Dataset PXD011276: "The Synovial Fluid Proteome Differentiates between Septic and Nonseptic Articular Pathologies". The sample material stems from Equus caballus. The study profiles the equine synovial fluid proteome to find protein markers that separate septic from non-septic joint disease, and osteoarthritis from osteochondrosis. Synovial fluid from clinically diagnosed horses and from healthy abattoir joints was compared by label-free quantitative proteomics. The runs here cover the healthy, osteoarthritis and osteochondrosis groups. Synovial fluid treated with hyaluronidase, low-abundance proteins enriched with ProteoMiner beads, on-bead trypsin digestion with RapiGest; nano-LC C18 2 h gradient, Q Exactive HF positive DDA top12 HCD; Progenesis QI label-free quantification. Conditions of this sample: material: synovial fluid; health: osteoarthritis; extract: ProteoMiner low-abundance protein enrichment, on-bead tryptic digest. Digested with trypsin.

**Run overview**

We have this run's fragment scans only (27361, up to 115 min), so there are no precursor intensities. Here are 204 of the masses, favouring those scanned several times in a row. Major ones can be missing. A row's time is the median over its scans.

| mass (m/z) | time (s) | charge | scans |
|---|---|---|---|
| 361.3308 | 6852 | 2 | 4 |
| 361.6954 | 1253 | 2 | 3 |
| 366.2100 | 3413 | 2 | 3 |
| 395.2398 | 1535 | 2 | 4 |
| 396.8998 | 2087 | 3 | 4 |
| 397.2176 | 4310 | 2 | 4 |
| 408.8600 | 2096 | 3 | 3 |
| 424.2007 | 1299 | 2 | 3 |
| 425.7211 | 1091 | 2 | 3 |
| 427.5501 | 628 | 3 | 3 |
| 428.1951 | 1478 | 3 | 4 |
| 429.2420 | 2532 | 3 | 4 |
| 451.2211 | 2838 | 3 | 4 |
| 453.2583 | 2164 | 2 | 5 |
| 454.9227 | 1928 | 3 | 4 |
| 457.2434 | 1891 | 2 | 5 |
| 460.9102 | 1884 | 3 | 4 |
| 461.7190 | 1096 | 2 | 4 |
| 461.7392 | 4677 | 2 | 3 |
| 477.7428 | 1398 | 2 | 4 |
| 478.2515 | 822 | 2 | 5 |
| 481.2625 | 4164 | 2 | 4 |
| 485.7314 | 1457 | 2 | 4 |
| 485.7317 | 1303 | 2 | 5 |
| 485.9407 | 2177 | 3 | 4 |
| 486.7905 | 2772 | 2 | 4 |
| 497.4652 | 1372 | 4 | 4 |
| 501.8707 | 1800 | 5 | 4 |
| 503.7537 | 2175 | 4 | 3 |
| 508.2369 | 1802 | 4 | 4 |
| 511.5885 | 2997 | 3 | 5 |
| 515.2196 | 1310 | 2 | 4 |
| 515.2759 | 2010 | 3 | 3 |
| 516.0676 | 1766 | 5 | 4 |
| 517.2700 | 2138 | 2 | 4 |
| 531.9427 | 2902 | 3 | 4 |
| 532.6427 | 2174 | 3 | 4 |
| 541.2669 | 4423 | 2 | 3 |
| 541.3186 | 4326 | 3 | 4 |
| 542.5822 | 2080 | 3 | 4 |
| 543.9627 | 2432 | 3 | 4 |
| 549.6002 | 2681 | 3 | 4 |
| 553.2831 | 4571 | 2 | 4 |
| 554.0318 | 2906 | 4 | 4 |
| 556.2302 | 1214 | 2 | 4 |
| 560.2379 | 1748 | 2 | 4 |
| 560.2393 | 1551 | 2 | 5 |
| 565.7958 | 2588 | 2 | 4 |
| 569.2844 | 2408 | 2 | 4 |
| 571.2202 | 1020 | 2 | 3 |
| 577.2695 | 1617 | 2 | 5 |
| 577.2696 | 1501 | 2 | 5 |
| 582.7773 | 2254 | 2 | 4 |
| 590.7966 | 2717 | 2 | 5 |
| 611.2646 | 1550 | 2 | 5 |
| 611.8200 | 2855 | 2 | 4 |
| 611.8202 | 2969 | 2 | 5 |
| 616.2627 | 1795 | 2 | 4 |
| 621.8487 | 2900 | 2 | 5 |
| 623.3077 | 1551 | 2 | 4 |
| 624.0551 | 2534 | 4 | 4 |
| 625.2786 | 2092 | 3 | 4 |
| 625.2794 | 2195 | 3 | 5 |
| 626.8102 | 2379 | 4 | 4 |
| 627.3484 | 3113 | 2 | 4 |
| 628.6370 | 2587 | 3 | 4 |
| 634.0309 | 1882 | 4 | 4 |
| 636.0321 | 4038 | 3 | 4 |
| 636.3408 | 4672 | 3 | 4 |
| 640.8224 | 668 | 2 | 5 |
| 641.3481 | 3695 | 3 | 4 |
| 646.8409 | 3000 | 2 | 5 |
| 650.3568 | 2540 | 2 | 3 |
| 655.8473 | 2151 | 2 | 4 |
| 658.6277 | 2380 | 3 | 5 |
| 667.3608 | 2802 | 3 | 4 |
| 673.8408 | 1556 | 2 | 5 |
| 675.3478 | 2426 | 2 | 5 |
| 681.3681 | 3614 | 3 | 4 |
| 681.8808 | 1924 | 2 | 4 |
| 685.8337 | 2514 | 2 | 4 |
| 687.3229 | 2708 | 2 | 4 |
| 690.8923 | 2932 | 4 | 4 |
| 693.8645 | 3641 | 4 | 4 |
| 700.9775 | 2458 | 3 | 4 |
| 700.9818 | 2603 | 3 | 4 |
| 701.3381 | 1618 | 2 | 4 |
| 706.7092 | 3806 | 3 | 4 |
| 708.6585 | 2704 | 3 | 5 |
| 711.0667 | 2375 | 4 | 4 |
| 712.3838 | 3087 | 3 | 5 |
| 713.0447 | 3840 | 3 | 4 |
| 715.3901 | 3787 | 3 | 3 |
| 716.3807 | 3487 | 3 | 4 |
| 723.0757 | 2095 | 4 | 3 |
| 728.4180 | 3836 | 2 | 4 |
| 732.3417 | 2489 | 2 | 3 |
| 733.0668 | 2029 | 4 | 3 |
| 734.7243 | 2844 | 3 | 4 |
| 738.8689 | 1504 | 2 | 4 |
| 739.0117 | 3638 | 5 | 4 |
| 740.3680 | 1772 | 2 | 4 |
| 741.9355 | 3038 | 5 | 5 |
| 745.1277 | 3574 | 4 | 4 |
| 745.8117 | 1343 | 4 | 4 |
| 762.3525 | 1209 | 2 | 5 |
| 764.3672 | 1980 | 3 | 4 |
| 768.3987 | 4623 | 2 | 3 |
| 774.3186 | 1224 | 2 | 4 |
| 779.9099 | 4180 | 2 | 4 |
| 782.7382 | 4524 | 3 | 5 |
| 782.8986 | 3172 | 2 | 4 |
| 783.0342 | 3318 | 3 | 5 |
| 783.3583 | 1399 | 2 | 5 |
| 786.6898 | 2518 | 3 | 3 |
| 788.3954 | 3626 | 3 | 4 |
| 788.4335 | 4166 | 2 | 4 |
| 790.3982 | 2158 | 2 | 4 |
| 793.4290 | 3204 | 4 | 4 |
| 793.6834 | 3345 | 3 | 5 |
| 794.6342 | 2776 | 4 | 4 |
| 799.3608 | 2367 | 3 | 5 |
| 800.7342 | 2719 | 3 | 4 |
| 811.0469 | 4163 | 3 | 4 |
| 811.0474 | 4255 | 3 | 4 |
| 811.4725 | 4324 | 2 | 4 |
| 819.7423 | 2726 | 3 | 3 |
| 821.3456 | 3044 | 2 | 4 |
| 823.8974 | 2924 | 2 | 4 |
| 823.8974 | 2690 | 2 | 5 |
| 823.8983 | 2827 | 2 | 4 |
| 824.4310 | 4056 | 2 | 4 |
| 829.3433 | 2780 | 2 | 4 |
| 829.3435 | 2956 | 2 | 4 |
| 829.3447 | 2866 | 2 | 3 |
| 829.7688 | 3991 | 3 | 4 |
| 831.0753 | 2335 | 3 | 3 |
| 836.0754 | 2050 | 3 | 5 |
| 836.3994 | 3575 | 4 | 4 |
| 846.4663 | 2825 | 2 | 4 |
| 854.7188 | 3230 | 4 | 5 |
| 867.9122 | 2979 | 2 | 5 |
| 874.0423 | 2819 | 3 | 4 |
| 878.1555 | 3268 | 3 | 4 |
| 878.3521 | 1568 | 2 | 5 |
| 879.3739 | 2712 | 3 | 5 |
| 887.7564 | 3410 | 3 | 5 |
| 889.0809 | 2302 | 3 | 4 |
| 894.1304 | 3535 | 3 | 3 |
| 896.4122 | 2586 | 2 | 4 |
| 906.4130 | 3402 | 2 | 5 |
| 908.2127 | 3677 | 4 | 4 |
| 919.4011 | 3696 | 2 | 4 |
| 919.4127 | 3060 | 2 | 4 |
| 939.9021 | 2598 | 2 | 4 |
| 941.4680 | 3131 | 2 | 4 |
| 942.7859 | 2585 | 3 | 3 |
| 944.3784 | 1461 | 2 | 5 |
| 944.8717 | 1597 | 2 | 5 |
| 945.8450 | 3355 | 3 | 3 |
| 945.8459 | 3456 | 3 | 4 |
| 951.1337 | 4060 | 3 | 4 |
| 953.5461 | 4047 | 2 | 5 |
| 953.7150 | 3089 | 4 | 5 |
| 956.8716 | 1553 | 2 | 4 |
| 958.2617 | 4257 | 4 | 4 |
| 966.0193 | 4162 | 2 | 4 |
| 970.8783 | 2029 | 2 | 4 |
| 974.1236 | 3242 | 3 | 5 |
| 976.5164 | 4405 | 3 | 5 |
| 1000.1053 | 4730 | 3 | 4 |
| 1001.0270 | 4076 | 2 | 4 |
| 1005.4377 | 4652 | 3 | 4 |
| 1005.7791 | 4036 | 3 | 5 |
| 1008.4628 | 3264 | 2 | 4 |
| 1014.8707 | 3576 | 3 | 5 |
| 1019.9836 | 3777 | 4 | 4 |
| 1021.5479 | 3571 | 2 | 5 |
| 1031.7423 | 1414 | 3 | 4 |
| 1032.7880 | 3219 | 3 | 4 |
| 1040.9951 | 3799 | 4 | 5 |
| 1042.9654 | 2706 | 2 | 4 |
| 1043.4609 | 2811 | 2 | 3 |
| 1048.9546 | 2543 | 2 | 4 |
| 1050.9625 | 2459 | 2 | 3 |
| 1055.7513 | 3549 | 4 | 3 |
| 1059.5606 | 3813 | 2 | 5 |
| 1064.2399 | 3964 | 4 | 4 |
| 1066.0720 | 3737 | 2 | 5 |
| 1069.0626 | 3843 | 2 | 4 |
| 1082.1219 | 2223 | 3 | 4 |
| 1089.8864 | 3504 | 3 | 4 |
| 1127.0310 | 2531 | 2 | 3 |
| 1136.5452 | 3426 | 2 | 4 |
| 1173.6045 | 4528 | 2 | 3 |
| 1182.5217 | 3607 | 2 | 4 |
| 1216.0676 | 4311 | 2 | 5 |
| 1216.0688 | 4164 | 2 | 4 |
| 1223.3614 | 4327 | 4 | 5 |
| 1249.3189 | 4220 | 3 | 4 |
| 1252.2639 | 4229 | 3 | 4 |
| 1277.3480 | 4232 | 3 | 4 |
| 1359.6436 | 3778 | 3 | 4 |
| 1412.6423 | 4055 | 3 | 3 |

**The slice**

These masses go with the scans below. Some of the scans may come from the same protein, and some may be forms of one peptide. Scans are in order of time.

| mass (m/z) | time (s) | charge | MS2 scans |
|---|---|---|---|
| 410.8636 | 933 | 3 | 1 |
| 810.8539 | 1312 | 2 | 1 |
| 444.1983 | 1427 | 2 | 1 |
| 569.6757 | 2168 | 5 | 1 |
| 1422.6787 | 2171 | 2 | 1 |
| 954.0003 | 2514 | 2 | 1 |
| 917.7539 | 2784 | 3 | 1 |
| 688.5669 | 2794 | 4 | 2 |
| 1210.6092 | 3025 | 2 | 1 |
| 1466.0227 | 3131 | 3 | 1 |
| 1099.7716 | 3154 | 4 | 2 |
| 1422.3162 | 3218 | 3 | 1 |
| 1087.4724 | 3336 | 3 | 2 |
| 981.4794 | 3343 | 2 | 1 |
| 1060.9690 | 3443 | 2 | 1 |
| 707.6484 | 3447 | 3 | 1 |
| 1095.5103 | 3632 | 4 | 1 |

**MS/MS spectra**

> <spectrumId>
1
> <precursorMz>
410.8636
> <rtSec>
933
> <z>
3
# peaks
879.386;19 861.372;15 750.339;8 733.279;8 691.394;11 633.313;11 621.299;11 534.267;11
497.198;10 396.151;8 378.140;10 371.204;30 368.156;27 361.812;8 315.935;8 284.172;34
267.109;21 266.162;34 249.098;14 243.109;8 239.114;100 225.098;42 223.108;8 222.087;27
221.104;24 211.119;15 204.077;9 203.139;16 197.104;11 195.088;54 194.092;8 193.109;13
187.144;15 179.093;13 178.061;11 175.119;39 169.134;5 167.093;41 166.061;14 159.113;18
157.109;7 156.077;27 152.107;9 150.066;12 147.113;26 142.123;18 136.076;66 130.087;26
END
What each peak is:
- y1, 147.113
- y2, 284.172
- y3, 371.204
- y4, 534.267
- y5, 621.299
- y6, 750.339
- y7, 879.386
- y1-NH3, 130.087
- y2-H2O, 266.162
- y7-H2O, 861.372
- a2, 187.144
- int. THE, 368.156
- int. HEE-H2O, 378.140
- int. HEE, 396.151
- int. THEE, 497.198
- imm. Y, 136.076
Peptide call: ITHEESYSHK
Confidence: almost certain, 99%
Protein: Complement factor H (CFH, F7E3H8)

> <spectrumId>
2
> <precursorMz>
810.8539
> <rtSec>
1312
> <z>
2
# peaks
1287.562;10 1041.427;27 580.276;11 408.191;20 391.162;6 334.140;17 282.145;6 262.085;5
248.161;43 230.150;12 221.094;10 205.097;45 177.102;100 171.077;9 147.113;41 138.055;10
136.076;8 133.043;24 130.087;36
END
What each peak is:
- y1, 147.113
- y2, 248.161
- y3, 408.191
- y5, 580.276
- y11, 1287.562
- b2, 205.097
- b3, 334.140
- b9, 1041.427
- y1-NH3, 130.087
- y2-H2O, 230.150
- y3-NH3, 391.162
- a2, 177.102
- int. TC[Carbamidomethyl], 262.085
- imm. C(cam), 133.043
- imm. Y, 136.076
Peptide call: GFEYSERGDATC[Carbamidomethyl]TK
Confidence: highly likely, 90%
Protein: Complement factor H (CFH, F7E3H8)

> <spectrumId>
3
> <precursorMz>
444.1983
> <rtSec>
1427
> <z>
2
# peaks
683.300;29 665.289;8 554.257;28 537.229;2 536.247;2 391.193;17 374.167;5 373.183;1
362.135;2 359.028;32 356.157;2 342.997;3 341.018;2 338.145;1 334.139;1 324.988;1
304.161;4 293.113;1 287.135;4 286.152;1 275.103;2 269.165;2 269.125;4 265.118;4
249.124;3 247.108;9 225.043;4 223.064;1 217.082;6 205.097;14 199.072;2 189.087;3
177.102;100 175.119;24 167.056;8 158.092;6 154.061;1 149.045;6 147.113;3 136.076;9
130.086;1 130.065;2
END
Relative to scan 2, this peptide measures about 733.31 Da lighter. Recurring here: scan 2's b2 and b3. Shifted by that mass: that scan's y11 to 554.257 (y4 here).
What each peak is:
- y1, 175.119
- y2, 304.161
- y3, 391.193
- y4, 554.257
- y5, 683.300
- b2, 205.097
- b3, 334.139
- y1-NH3, 158.092
- y2-H2O, 286.152
- y2-NH3, 287.135
- y3-H2O, 373.183
- y3-NH3, 374.167
- y4-H2O, 536.247
- y4-NH3, 537.229
- y5-H2O, 665.289
- a2, 177.102
- int. SE-CO, 189.087
- int. SE-H2O, 199.072
- int. SE, 217.082
- int. EY-CO, 265.118
- int. EY-H2O, 275.103
- int. EY, 293.113
- imm. Y, 136.076
Peptide call: GFEYSER
Confidence: almost certain, 99%
Protein: Complement factor H (CFH, F7E3H8)

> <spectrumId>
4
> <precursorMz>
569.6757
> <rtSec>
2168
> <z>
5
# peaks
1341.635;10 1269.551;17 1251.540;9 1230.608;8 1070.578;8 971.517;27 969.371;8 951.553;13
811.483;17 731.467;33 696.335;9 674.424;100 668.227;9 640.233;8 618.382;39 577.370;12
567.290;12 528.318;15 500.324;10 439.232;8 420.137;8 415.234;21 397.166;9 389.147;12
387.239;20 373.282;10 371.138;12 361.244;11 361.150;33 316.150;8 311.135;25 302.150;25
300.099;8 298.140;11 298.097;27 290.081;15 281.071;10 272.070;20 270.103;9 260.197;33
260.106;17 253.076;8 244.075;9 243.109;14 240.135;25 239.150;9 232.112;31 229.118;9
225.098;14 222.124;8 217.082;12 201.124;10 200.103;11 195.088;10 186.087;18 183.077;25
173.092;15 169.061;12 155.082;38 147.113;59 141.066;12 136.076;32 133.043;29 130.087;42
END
What each peak is:
- y1, 147.113
- y2, 260.197
- y3, 373.282
- y5, 577.370
- y6, 674.424
- y7, 811.483
- y8, 971.517
- y9, 1070.578
- y10, 1230.608
- y1-NH3, 130.087
- y11-H2O, 1341.635
- b2-H2O, 183.077
- b3-H2O, 311.135
- b4-H2O, 439.232
- b5-H2O, 567.290
- b6-H2O, 696.335
- b11-H2O, 1269.551
- a2, 173.092
- int. PG, 155.082
- int. GH, 195.088
- int. AQ, 200.103
- int. EV-CO, 201.124
- int. SE, 217.082
- int. HS, 225.098
- int. EV, 229.118
- int. C[Carbamidomethyl]V-CO, 232.112
- int. C[Carbamidomethyl]V, 260.106
- int. C[Carbamidomethyl]H-CO, 270.103
- int. EC[Carbamidomethyl]-H2O, 272.070
- int. EC[Carbamidomethyl], 290.081
- int. C[Carbamidomethyl]H, 298.097
- int. SEV-H2O, 298.140
- int. PGF, 302.150
- int. SEV, 316.150
- int. VEC[Carbamidomethyl]-H2O, 371.138
- int. VEC[Carbamidomethyl], 389.147
- int. VC[Carbamidomethyl]H, 397.166
- int. PGFL, 415.234
- int. C[Carbamidomethyl]VC[Carbamidomethyl], 420.137
- int. PGFLL, 528.318
- imm. C(cam), 133.043
- imm. Y, 136.076
Peptide call: EAQKQEYGHSEVVEC[Carbamidomethyl]VC[Carbamidomethyl]HPGFLLK
Confidence: highly likely, 90%
Protein: Complement factor H (CFH, F7E3H8)
Probably co-isolated: ANGYLGTVTIK, charge 2, m/z 568.82; its peaks: b2 186.087, b3 243.109, y3 361.244, y6 618.382, y7 731.467, y9 951.553

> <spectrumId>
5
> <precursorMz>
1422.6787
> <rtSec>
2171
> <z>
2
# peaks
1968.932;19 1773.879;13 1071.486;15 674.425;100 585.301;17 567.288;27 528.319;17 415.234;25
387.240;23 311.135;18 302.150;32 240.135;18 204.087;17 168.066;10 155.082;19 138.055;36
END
What each peak is:
- y6, 674.425
- y15, 1773.879
- b5, 585.301
- b9, 1071.486
- b3-H2O, 311.135
- b5-H2O, 567.288
- int. PG, 155.082
- int. PGF, 302.150
- int. PGFL, 415.234
- int. PGFLL, 528.319
Peptide call: EAQKQEYGHSEVVEC[Carbamidomethyl]VC[Carbamidomethyl]HPGFLLK
Confidence: about even, 60%
Protein: Complement factor H (CFH, F7E3H8), if the peptide is right

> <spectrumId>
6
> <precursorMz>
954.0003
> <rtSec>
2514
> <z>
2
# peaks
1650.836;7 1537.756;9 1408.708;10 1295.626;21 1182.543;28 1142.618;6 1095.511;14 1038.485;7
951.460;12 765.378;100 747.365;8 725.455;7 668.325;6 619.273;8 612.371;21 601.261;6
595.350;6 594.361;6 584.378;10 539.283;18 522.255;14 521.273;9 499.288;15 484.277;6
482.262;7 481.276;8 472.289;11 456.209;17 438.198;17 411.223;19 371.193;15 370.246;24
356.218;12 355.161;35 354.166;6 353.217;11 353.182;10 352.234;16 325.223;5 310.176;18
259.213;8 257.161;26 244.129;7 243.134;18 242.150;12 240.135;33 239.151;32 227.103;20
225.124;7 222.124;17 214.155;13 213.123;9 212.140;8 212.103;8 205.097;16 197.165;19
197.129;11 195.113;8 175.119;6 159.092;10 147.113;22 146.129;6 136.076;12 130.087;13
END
What each peak is:
- y1, 147.113
- y2, 310.176
- y3, 411.223
- y4, 539.283
- y5, 668.325
- y6, 765.378
- y7, 951.460
- y8, 1038.485
- y9, 1095.511
- y10, 1182.543
- y11, 1295.626
- y12, 1408.708
- y13, 1537.756
- y14, 1650.836
- b2, 257.161
- b3, 370.246
- b4, 499.288
- b5, 612.371
- b6, 725.455
- b10, 1142.618
- y1-NH3, 130.087
- y4-H2O, 521.273
- y4-NH3, 522.255
- y6-H2O, 747.365
- b2-H2O, 239.151
- b2-NH3, 240.135
- b3-H2O, 352.234
- b3-NH3, 353.217
- b4-H2O, 481.276
- b4-NH3, 482.262
- b5-H2O, 594.361
- b5-NH3, 595.350
- a5, 584.378
- int. QI-CO, 214.155
- int. IE-H2O, 225.124
- int. PE, 227.103
- int. QI, 242.150
- int. IE, 243.134
- int. QIE-H2O, 353.182
- int. PEQ, 355.161
- int. IEI, 356.218
- int. QIE, 371.193
- int. PEQT, 456.209
- int. QIEI, 484.277
- int. PEQTY, 619.273
- imm. Y, 136.076
- imm. W, 159.092
Peptide call: KQIEILSGSWPEQTYK
Confidence: almost certain, 99%
Protein: Complement factor H (CFH, F7E3H8)

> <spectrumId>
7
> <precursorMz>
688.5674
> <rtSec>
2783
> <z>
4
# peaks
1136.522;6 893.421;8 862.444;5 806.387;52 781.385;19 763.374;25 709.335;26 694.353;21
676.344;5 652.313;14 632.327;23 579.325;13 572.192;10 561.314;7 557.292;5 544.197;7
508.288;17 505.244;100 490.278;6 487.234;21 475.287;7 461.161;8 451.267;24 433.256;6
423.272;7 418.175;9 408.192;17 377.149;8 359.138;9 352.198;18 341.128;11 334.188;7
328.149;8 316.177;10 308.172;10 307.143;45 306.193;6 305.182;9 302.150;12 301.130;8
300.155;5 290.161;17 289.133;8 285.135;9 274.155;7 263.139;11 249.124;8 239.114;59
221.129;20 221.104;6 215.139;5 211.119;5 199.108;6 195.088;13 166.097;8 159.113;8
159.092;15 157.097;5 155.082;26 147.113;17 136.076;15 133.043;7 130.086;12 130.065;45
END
What each peak is:
- y1, 147.113
- y2, 307.143
- y3, 408.192
- y4, 505.244
- y5, 652.313
- y6, 709.335
- y7, 806.387
- y8, 893.421
- y10, 1136.522
- b2, 239.114
- b3, 352.198
- b4, 451.267
- b5, 508.288
- b6, 579.325
- b7, 694.353
- b8, 781.385
- y1-NH3, 130.086
- y2-H2O, 289.133
- y4-H2O, 487.234
- b2-H2O, 221.104
- b3-H2O, 334.188
- b4-H2O, 433.256
- b5-H2O, 490.278
- b6-H2O, 561.314
- b7-H2O, 676.344
- b8-H2O, 763.374
- b9-H2O, 862.444
- a2, 211.119
- a4, 423.272
- int. PG, 155.082
- int. VG, 157.097
- int. PT, 199.108
- int. TI, 215.139
- int. HF, 285.135
- int. YH, 301.130
- int. PGF, 302.150
- int. PTC[Carbamidomethyl]-H2O, 341.128
- int. PTC[Carbamidomethyl], 359.138
- int. C[Carbamidomethyl]YH, 461.161
- imm. C(cam), 133.043
- imm. Y, 136.076
- imm. W, 159.092
Peptide call: HTIVGADSVQC[Carbamidomethyl]YHFGWSPGFPTC[Carbamidomethyl]K
Confidence: almost certain, 99%
Protein: Complement factor H (CFH, F7E3H8)

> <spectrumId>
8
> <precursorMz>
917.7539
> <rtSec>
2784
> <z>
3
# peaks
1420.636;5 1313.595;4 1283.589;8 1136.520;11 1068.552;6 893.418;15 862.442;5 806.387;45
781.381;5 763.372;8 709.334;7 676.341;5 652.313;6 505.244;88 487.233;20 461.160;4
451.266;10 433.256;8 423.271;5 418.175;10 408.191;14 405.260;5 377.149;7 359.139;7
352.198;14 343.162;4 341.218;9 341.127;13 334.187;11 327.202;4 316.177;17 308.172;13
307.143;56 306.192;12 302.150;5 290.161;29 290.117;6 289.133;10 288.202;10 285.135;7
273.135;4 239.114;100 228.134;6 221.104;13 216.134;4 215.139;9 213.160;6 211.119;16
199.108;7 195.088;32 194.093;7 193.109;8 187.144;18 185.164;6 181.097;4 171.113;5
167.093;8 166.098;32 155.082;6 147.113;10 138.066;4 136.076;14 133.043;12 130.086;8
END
Same neutral mass as scan 7, at another charge and at about the same time. Recurring here: scan 7's y2, y3, y4, y5, y6, y7, y8 and y10.
What each peak is:
- y1, 147.113
- y2, 307.143
- y3, 408.191
- y4, 505.244
- y5, 652.313
- y6, 709.334
- y7, 806.387
- y8, 893.418
- y10, 1136.520
- y11, 1283.589
- y12, 1420.636
- b2, 239.114
- b3, 352.198
- b4, 451.266
- b8, 781.381
- y1-NH3, 130.086
- y2-H2O, 289.133
- y2-NH3, 290.117
- y4-H2O, 487.233
- b2-H2O, 221.104
- b3-H2O, 334.187
- b4-H2O, 433.256
- b7-H2O, 676.341
- b8-H2O, 763.372
- b9-H2O, 862.442
- b12-H2O, 1313.595
- a2, 211.119
- a4, 423.271
- int. PG, 155.082
- int. PT-CO, 171.113
- int. PT-H2O, 181.097
- int. IV-CO, 185.164
- int. TI-CO, 187.144
- int. PT, 199.108
- int. IV, 213.160
- int. TI, 215.139
- int. VQ, 228.134
- int. HF, 285.135
- int. PGF, 302.150
- int. PTC[Carbamidomethyl]-H2O, 341.127
- int. IVGA, 341.218
- int. VGAD, 343.162
- int. PTC[Carbamidomethyl], 359.139
- int. C[Carbamidomethyl]YH, 461.160
- imm. C(cam), 133.043
- imm. Y, 136.076
Peptide call: HTIVGADSVQC[Carbamidomethyl]YHFGWSPGFPTC[Carbamidomethyl]K
Confidence: almost certain, 99%
Protein: Complement factor H (CFH, F7E3H8)

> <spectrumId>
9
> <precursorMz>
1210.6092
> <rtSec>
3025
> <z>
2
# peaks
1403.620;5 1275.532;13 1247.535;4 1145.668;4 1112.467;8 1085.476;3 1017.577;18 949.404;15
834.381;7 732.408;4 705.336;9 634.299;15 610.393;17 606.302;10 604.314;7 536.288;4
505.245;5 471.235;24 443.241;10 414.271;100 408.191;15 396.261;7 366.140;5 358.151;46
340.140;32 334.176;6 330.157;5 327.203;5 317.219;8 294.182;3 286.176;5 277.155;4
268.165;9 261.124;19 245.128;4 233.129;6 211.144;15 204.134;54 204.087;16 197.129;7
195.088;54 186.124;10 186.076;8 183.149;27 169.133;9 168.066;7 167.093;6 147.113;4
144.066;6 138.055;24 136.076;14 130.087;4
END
What each peak is: nothing assigned
Peptide call: no peptide assigned

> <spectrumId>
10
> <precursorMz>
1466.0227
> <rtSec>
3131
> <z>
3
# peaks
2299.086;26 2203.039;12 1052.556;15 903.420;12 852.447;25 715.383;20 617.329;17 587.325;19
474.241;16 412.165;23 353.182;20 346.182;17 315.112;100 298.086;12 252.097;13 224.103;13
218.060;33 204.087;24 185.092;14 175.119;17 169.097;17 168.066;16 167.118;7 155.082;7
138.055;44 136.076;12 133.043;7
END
What each peak is:
- y1, 175.119
- y3, 346.182
- y4, 474.241
- y5, 587.325
- y6, 715.383
- y7, 852.447
- y9, 1052.556
- y20, 2299.086
- b2, 218.060
- b3, 315.112
- b4, 412.165
- a1, 133.043
- int. GP, 155.082
- int. PA, 169.097
- int. PS, 185.092
- int. PSPA, 353.182
- int. PPPPID, 617.329
- imm. Y, 136.076
Peptide call: C[Carbamidomethyl]GPPPPIDNGDITTFPSPAYPPGSTVEYQC[Carbamidomethyl]QSLHQLQGNR
Confidence: highly likely, 90%
Protein: a variant or close relative of Complement factor H (CFH, F7E3H8)

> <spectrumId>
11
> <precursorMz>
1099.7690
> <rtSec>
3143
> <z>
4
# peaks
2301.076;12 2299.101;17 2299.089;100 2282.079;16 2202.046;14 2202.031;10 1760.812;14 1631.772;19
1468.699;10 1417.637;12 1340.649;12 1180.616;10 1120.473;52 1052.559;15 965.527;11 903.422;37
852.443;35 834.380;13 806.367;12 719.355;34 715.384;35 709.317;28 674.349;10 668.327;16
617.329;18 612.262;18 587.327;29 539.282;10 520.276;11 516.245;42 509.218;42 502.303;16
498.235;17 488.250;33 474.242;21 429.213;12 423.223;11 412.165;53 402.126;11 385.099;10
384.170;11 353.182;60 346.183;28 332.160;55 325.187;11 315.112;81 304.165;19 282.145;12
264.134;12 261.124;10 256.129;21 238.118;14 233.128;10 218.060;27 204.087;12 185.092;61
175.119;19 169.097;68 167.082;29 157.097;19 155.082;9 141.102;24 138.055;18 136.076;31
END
The same neutral mass as scan 10, at another charge and at about the same time. Shared peaks include scan 10's y1, y3, y4, y5, y6, y7, y9 and y20.
What each peak is:
- y1, 175.119
- y3, 346.183
- y4, 474.242
- y5, 587.327
- y6, 715.384
- y7, 852.443
- y8, 965.527
- y9, 1052.559
- y10, 1180.616
- y11, 1340.649
- y12, 1468.699
- y13, 1631.772
- y14, 1760.812
- y19, 2202.031
- y20, 2299.089
- b2, 218.060
- b3, 315.112
- b4, 412.165
- b5, 509.218
- b7, 719.355
- b8, 834.380
- b11, 1120.473
- y20-NH3, 2282.079
- b14-H2O, 1417.637
- a4, 384.170
- int. PA-CO, 141.102
- int. GP, 155.082
- int. PS-CO, 157.097
- int. PS-H2O, 167.082
- int. PA, 169.097
- int. PS, 185.092
- int. YP-CO, 233.128
- int. SPA-H2O, 238.118
- int. SPA, 256.129
- int. YP, 261.124
- int. PSP-H2O, 264.134
- int. PSP, 282.145
- int. FPS, 332.160
- int. PSPA, 353.182
- int. DNGD, 402.126
- int. PPID, 423.223
- int. FPSP, 429.213
- int. PPPPI, 502.303
- int. PSPAY, 516.245
- int. PPPID, 520.276
- int. PPGSTV, 539.282
- int. PIDNGD, 612.262
- int. PPPPID, 617.329
- imm. Y, 136.076
Peptide call: C[Carbamidomethyl]GPPPPIDNGDITTFPSPAYPPGSTVEYQC[Carbamidomethyl]QSLHQLQGNR
Confidence: almost certain, 99%
Protein: a variant or close relative of Complement factor H (CFH, F7E3H8)

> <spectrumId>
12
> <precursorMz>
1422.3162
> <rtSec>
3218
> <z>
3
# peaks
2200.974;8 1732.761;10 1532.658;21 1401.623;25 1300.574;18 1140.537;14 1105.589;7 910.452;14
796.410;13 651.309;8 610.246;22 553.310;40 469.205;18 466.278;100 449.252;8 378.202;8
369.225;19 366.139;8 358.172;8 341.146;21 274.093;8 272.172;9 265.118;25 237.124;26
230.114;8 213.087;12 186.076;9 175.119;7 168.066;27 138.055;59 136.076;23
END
What each peak is:
- y1, 175.119
- y2, 272.172
- y3, 369.225
- y4, 466.278
- y5, 553.310
- y7, 796.410
- y8, 910.452
- y10, 1140.537
- y11, 1300.574
- y12, 1401.623
- y13, 1532.658
- y19, 2200.974
- b2, 265.118
- b3, 378.202
- b10, 1105.589
- y4-NH3, 449.252
- a2, 237.124
- int. PD, 213.087
- int. PDQ, 341.146
- int. PDQQ, 469.205
- imm. Y, 136.076
Peptide call: TYLQGESVKVEC[Carbamidomethyl]YSGYSLPDQQSLMTC[Carbamidomethyl]TENGWSPPPR
Confidence: highly likely, 90%
Protein: Complement factor H (CFH, F7E3H8)

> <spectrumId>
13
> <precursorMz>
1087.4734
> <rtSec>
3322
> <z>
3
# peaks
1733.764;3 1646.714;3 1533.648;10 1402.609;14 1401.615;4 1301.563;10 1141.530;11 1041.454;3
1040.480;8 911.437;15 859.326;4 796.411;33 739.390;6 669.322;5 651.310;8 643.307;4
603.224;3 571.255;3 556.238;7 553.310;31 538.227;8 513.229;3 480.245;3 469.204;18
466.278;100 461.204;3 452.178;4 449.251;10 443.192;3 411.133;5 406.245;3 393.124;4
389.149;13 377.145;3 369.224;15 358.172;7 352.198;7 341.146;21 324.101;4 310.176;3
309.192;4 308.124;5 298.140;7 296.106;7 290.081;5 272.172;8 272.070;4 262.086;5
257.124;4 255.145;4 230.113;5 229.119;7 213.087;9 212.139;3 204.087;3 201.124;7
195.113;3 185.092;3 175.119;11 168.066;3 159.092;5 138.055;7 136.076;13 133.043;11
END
Against scan 12, the neutral mass is about 1004.53 Da lighter. Shared peaks include that scan's y1, y2, y3, y4, y5 and y7.
What each peak is:
- y1, 175.119
- y2, 272.172
- y3, 369.224
- y4, 466.278
- y5, 553.310
- y6, 739.390
- y7, 796.411
- y8, 911.437
- y9, 1040.480
- y10, 1141.530
- y11, 1301.563
- y12, 1402.609
- y13, 1533.648
- y15, 1733.764
- b2, 229.119
- b3, 389.149
- b7, 859.326
- y2-NH3, 255.145
- y3-NH3, 352.198
- y4-NH3, 449.251
- a2, 201.124
- int. SP, 185.092
- int. PP, 195.113
- int. PD, 213.087
- int. QQ, 257.124
- int. TC[Carbamidomethyl], 262.086
- int. EC[Carbamidomethyl]-H2O, 272.070
- int. EC[Carbamidomethyl], 290.081
- int. C[Carbamidomethyl]Y-CO, 296.106
- int. YSG, 308.124
- int. C[Carbamidomethyl]Y, 324.101
- int. PDQ, 341.146
- int. MTC[Carbamidomethyl], 393.124
- int. C[Carbamidomethyl]YS, 411.133
- int. PDQQ, 469.204
- int. PDQQS, 556.238
- int. PDQQSL, 669.322
- imm. C(cam), 133.043
- imm. Y, 136.076
- imm. W, 159.092
Peptide call: VEC[Carbamidomethyl]YSGYSLPDQQSLMTC[Carbamidomethyl]TEN[Deamidated]GWSPPPR
Confidence: almost certain, 99%
Protein: Complement factor H (CFH, F7E3H8)

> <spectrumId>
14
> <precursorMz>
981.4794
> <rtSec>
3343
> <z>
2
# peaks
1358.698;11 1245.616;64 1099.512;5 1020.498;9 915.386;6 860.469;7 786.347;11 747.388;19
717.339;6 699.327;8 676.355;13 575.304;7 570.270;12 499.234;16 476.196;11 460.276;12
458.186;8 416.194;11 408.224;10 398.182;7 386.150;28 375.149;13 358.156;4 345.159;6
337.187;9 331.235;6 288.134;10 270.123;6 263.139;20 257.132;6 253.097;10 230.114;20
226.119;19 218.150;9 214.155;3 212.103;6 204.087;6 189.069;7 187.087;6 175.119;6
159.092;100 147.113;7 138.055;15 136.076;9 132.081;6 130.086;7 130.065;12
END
What each peak is:
- y1, 147.113
- y2, 218.150
- y3, 331.235
- y4, 460.276
- y5, 575.304
- y6, 676.355
- y7, 747.388
- y8, 860.469
- y9, 1020.498
- y11, 1245.616
- y12, 1358.698
- b2, 189.069
- b3, 375.149
- b4, 476.196
- b6, 717.339
- y1-NH3, 130.086
- b4-H2O, 458.186
- b6-H2O, 699.327
- int. TQ-H2O, 212.103
- int. PQ, 226.119
- int. TQ, 230.114
- int. WT-H2O, 270.123
- int. WT, 288.134
- int. C[Carbamidomethyl]IA, 345.159
- int. PQC[Carbamidomethyl], 386.150
- int. WTQ-H2O, 398.182
- int. WTQ, 416.194
- int. LPQC[Carbamidomethyl], 499.234
- int. PQC[Carbamidomethyl]IA, 570.270
- imm. W, 159.092
Peptide call: GMWTQLPQC[Carbamidomethyl]IATDELAK
Confidence: almost certain, 99%
Protein: Complement factor H (CFH, F7E3H8)

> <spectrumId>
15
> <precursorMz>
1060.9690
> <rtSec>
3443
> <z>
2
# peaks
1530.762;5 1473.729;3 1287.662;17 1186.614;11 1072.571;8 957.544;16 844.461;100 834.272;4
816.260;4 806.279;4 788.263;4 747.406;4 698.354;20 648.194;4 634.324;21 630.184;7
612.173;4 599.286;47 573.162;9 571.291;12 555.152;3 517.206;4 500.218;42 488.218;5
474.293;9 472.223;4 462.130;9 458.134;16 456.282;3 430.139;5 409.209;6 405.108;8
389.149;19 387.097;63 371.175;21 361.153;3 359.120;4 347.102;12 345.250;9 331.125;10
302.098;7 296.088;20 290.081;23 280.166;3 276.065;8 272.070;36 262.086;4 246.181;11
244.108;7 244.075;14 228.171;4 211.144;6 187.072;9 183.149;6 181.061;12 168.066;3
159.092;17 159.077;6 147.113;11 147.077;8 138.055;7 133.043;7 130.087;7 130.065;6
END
What each peak is:
- y1, 147.113
- y2, 246.181
- y3, 345.250
- y4, 474.293
- y5, 634.324
- y6, 747.406
- y7, 844.461
- y8, 957.544
- y9, 1072.571
- y10, 1186.614
- y11, 1287.662
- y12, 1473.729
- y13, 1530.762
- b2, 290.081
- b3, 405.108
- b6, 648.194
- b7, 834.272
- y1-NH3, 130.087
- y2-H2O, 228.171
- y4-H2O, 456.282
- b2-H2O, 272.070
- b3-H2O, 387.097
- b4-H2O, 458.134
- b5-H2O, 573.162
- b6-H2O, 630.184
- b7-H2O, 816.260
- a2, 262.086
- a7, 806.279
- int. DA-CO, 159.077
- int. IP-CO, 183.149
- int. DA, 187.072
- int. IP, 211.144
- int. GW, 244.108
- int. C[Carbamidomethyl]D, 276.065
- int. DAD, 302.098
- int. TND, 331.125
- int. C[Carbamidomethyl]DA, 347.102
- int. DADG, 359.120
- int. PLC[Carbamidomethyl], 371.175
- int. C[Carbamidomethyl]EV, 389.149
- int. C[Carbamidomethyl]DAD, 462.130
- int. C[Carbamidomethyl]EVV, 488.218
- int. PLC[Carbamidomethyl]E, 500.218
- int. WTND, 517.206
- int. PLC[Carbamidomethyl]EV, 599.286
- int. PLC[Carbamidomethyl]EVV, 698.354
- imm. C(cam), 133.043
- imm. W, 159.092
Peptide call: EC[Carbamidomethyl]DADGWTNDIPLC[Carbamidomethyl]EVVK
Confidence: almost certain, 99%
Protein: Complement factor H (CFH, F7E3H8)

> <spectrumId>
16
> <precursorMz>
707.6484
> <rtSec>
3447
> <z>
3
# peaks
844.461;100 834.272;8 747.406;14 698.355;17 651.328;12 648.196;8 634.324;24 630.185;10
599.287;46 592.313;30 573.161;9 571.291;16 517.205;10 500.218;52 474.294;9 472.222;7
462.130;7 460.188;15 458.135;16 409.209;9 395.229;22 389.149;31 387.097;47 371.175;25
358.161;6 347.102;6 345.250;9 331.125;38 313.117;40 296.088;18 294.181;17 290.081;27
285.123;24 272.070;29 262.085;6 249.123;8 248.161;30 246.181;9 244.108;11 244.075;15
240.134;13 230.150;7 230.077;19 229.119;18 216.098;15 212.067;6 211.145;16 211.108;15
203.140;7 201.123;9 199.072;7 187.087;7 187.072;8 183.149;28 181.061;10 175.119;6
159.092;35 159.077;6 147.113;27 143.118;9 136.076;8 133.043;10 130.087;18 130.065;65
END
Same neutral mass as scan 15, in a different charge state and at about the same time. Shared peaks include that scan's b7, y1, y2, y3, y4, y5, y6 and y7.
What each peak is:
- y1, 147.113
- y2, 246.181
- y3, 345.250
- y4, 474.294
- y5, 634.324
- y6, 747.406
- y7, 844.461
- b2, 290.081
- b6, 648.196
- b7, 834.272
- y1-NH3, 130.087
- b2-H2O, 272.070
- b3-H2O, 387.097
- b4-H2O, 458.135
- b5-H2O, 573.161
- b6-H2O, 630.185
- a2, 262.085
- int. TND, 331.125
- int. C[Carbamidomethyl]DA, 347.102
- int. PLC[Carbamidomethyl], 371.175
- int. C[Carbamidomethyl]EV, 389.149
- int. C[Carbamidomethyl]DAD, 462.130
- int. PLC[Carbamidomethyl]E, 500.218
- int. WTND, 517.205
- int. PLC[Carbamidomethyl]EV, 599.287
- int. PLC[Carbamidomethyl]EVV, 698.355
- imm. C(cam), 133.043
- imm. W, 159.092
Peptide call: EC[Carbamidomethyl]DADGWTNDIPLC[Carbamidomethyl]EVVK
Confidence: almost certain, 99%
Protein: Complement factor H (CFH, F7E3H8)

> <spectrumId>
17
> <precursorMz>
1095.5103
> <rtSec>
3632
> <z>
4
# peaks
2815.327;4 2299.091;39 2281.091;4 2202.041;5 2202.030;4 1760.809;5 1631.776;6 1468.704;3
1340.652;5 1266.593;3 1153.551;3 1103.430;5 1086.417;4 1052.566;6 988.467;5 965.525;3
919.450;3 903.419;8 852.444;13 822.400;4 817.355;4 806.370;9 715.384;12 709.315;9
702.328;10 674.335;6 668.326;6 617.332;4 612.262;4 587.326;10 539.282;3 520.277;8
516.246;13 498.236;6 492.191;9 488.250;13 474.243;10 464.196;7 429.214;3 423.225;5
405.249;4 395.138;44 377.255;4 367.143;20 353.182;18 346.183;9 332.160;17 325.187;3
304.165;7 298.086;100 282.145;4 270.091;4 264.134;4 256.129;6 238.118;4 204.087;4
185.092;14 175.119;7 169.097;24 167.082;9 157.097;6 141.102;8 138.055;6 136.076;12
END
Relative to scan 10, the neutral mass is about 17.03 Da lighter. Shared peaks include scan 10's y1, y3, y4, y5, y6, y7, y9 and y20. Moved by the same mass: scan 10's b3 to 298.086, b4 to 395.138.
What each peak is:
- y1, 175.119
- y3, 346.183
- y4, 474.243
- y5, 587.326
- y6, 715.384
- y7, 852.444
- y8, 965.525
- y9, 1052.566
- y11, 1340.652
- y12, 1468.704
- y13, 1631.776
- y14, 1760.809
- y19, 2202.041
- y20, 2299.091
- b3, 298.086
- b4, 395.138
- b5, 492.191
- b7, 702.328
- b8, 817.355
- y20-H2O, 2281.091
- b11-NH3, 1086.417
- a3, 270.091
- a4, 367.143
- a5, 464.196
- a7, 674.335
- int. PA-CO, 141.102
- int. PS-CO, 157.097
- int. PS-H2O, 167.082
- int. PA, 169.097
- int. PS, 185.092
- int. SPA-H2O, 238.118
- int. SPA, 256.129
- int. PSP-H2O, 264.134
- int. PSP, 282.145
- int. FPS, 332.160
- int. PSPA, 353.182
- int. PPPI, 405.249
- int. PPID, 423.225
- int. FPSP, 429.214
- int. PSPAY, 516.246
- int. PPPID, 520.277
- int. PPGSTV, 539.282
- int. PIDNGD, 612.262
- int. PPPPID, 617.332
- imm. Y, 136.076
Peptide call: C[Pyro-carbamidomethyl]GPPPPIDNGDITTFPSPAYPPGSTVEYQC[Carbamidomethyl]QSLHQLQGNR
Confidence: more likely than not, 70%
Protein: a variant or close relative of Complement factor H (CFH, F7E3H8), if the peptide is right

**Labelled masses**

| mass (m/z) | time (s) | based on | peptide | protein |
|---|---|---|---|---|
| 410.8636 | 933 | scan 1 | ITHEESYSHK | CFH |
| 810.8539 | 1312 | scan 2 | GFEYSERGDATC[Carbamidomethyl]TK | CFH |
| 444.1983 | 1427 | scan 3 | GFEYSER | CFH |
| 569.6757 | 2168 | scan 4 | EAQKQEYGHSEVVEC[Carbamidomethyl]VC[Carbamidomethyl]HPGFLLK | CFH |
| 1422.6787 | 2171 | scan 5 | EAQKQEYGHSEVVEC[Carbamidomethyl]VC[Carbamidomethyl]HPGFLLK (uncertain) | CFH, if the peptide is right |
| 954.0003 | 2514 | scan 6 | KQIEILSGSWPEQTYK | CFH |
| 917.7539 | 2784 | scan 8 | HTIVGADSVQC[Carbamidomethyl]YHFGWSPGFPTC[Carbamidomethyl]K | CFH |
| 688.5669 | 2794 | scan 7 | HTIVGADSVQC[Carbamidomethyl]YHFGWSPGFPTC[Carbamidomethyl]K | CFH |
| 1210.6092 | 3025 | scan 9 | no label | - |
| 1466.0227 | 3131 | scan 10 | C[Carbamidomethyl]GPPPPIDNGDITTFPSPAYPPGSTVEYQC[Carbamidomethyl]QSLHQLQGNR | a variant or close relative of CFH |
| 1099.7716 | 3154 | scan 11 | C[Carbamidomethyl]GPPPPIDNGDITTFPSPAYPPGSTVEYQC[Carbamidomethyl]QSLHQLQGNR | a variant or close relative of CFH |
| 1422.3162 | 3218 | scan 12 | TYLQGESVKVEC[Carbamidomethyl]YSGYSLPDQQSLMTC[Carbamidomethyl]TENGWSPPPR | CFH |
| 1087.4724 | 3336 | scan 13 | VEC[Carbamidomethyl]YSGYSLPDQQSLMTC[Carbamidomethyl]TEN[Deamidated]GWSPPPR | CFH |
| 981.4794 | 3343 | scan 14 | GMWTQLPQC[Carbamidomethyl]IATDELAK | CFH |
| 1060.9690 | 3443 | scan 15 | EC[Carbamidomethyl]DADGWTNDIPLC[Carbamidomethyl]EVVK | CFH |
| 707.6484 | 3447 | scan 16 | EC[Carbamidomethyl]DADGWTNDIPLC[Carbamidomethyl]EVVK | CFH |
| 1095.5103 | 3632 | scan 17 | C[Pyro-carbamidomethyl]GPPPPIDNGDITTFPSPAYPPGSTVEYQC[Carbamidomethyl]QSLHQLQGNR (uncertain) | a variant or close relative of CFH, if the peptide is right |

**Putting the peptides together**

- Scans 1, 2, 3, 4, 6, 7, 8, 10, 11, 12, 13, 14, 15 and 16: 11 peptides of Complement factor H (CFH, F7E3H8) or of its close relatives. Scans 5 and 17 may belong here too.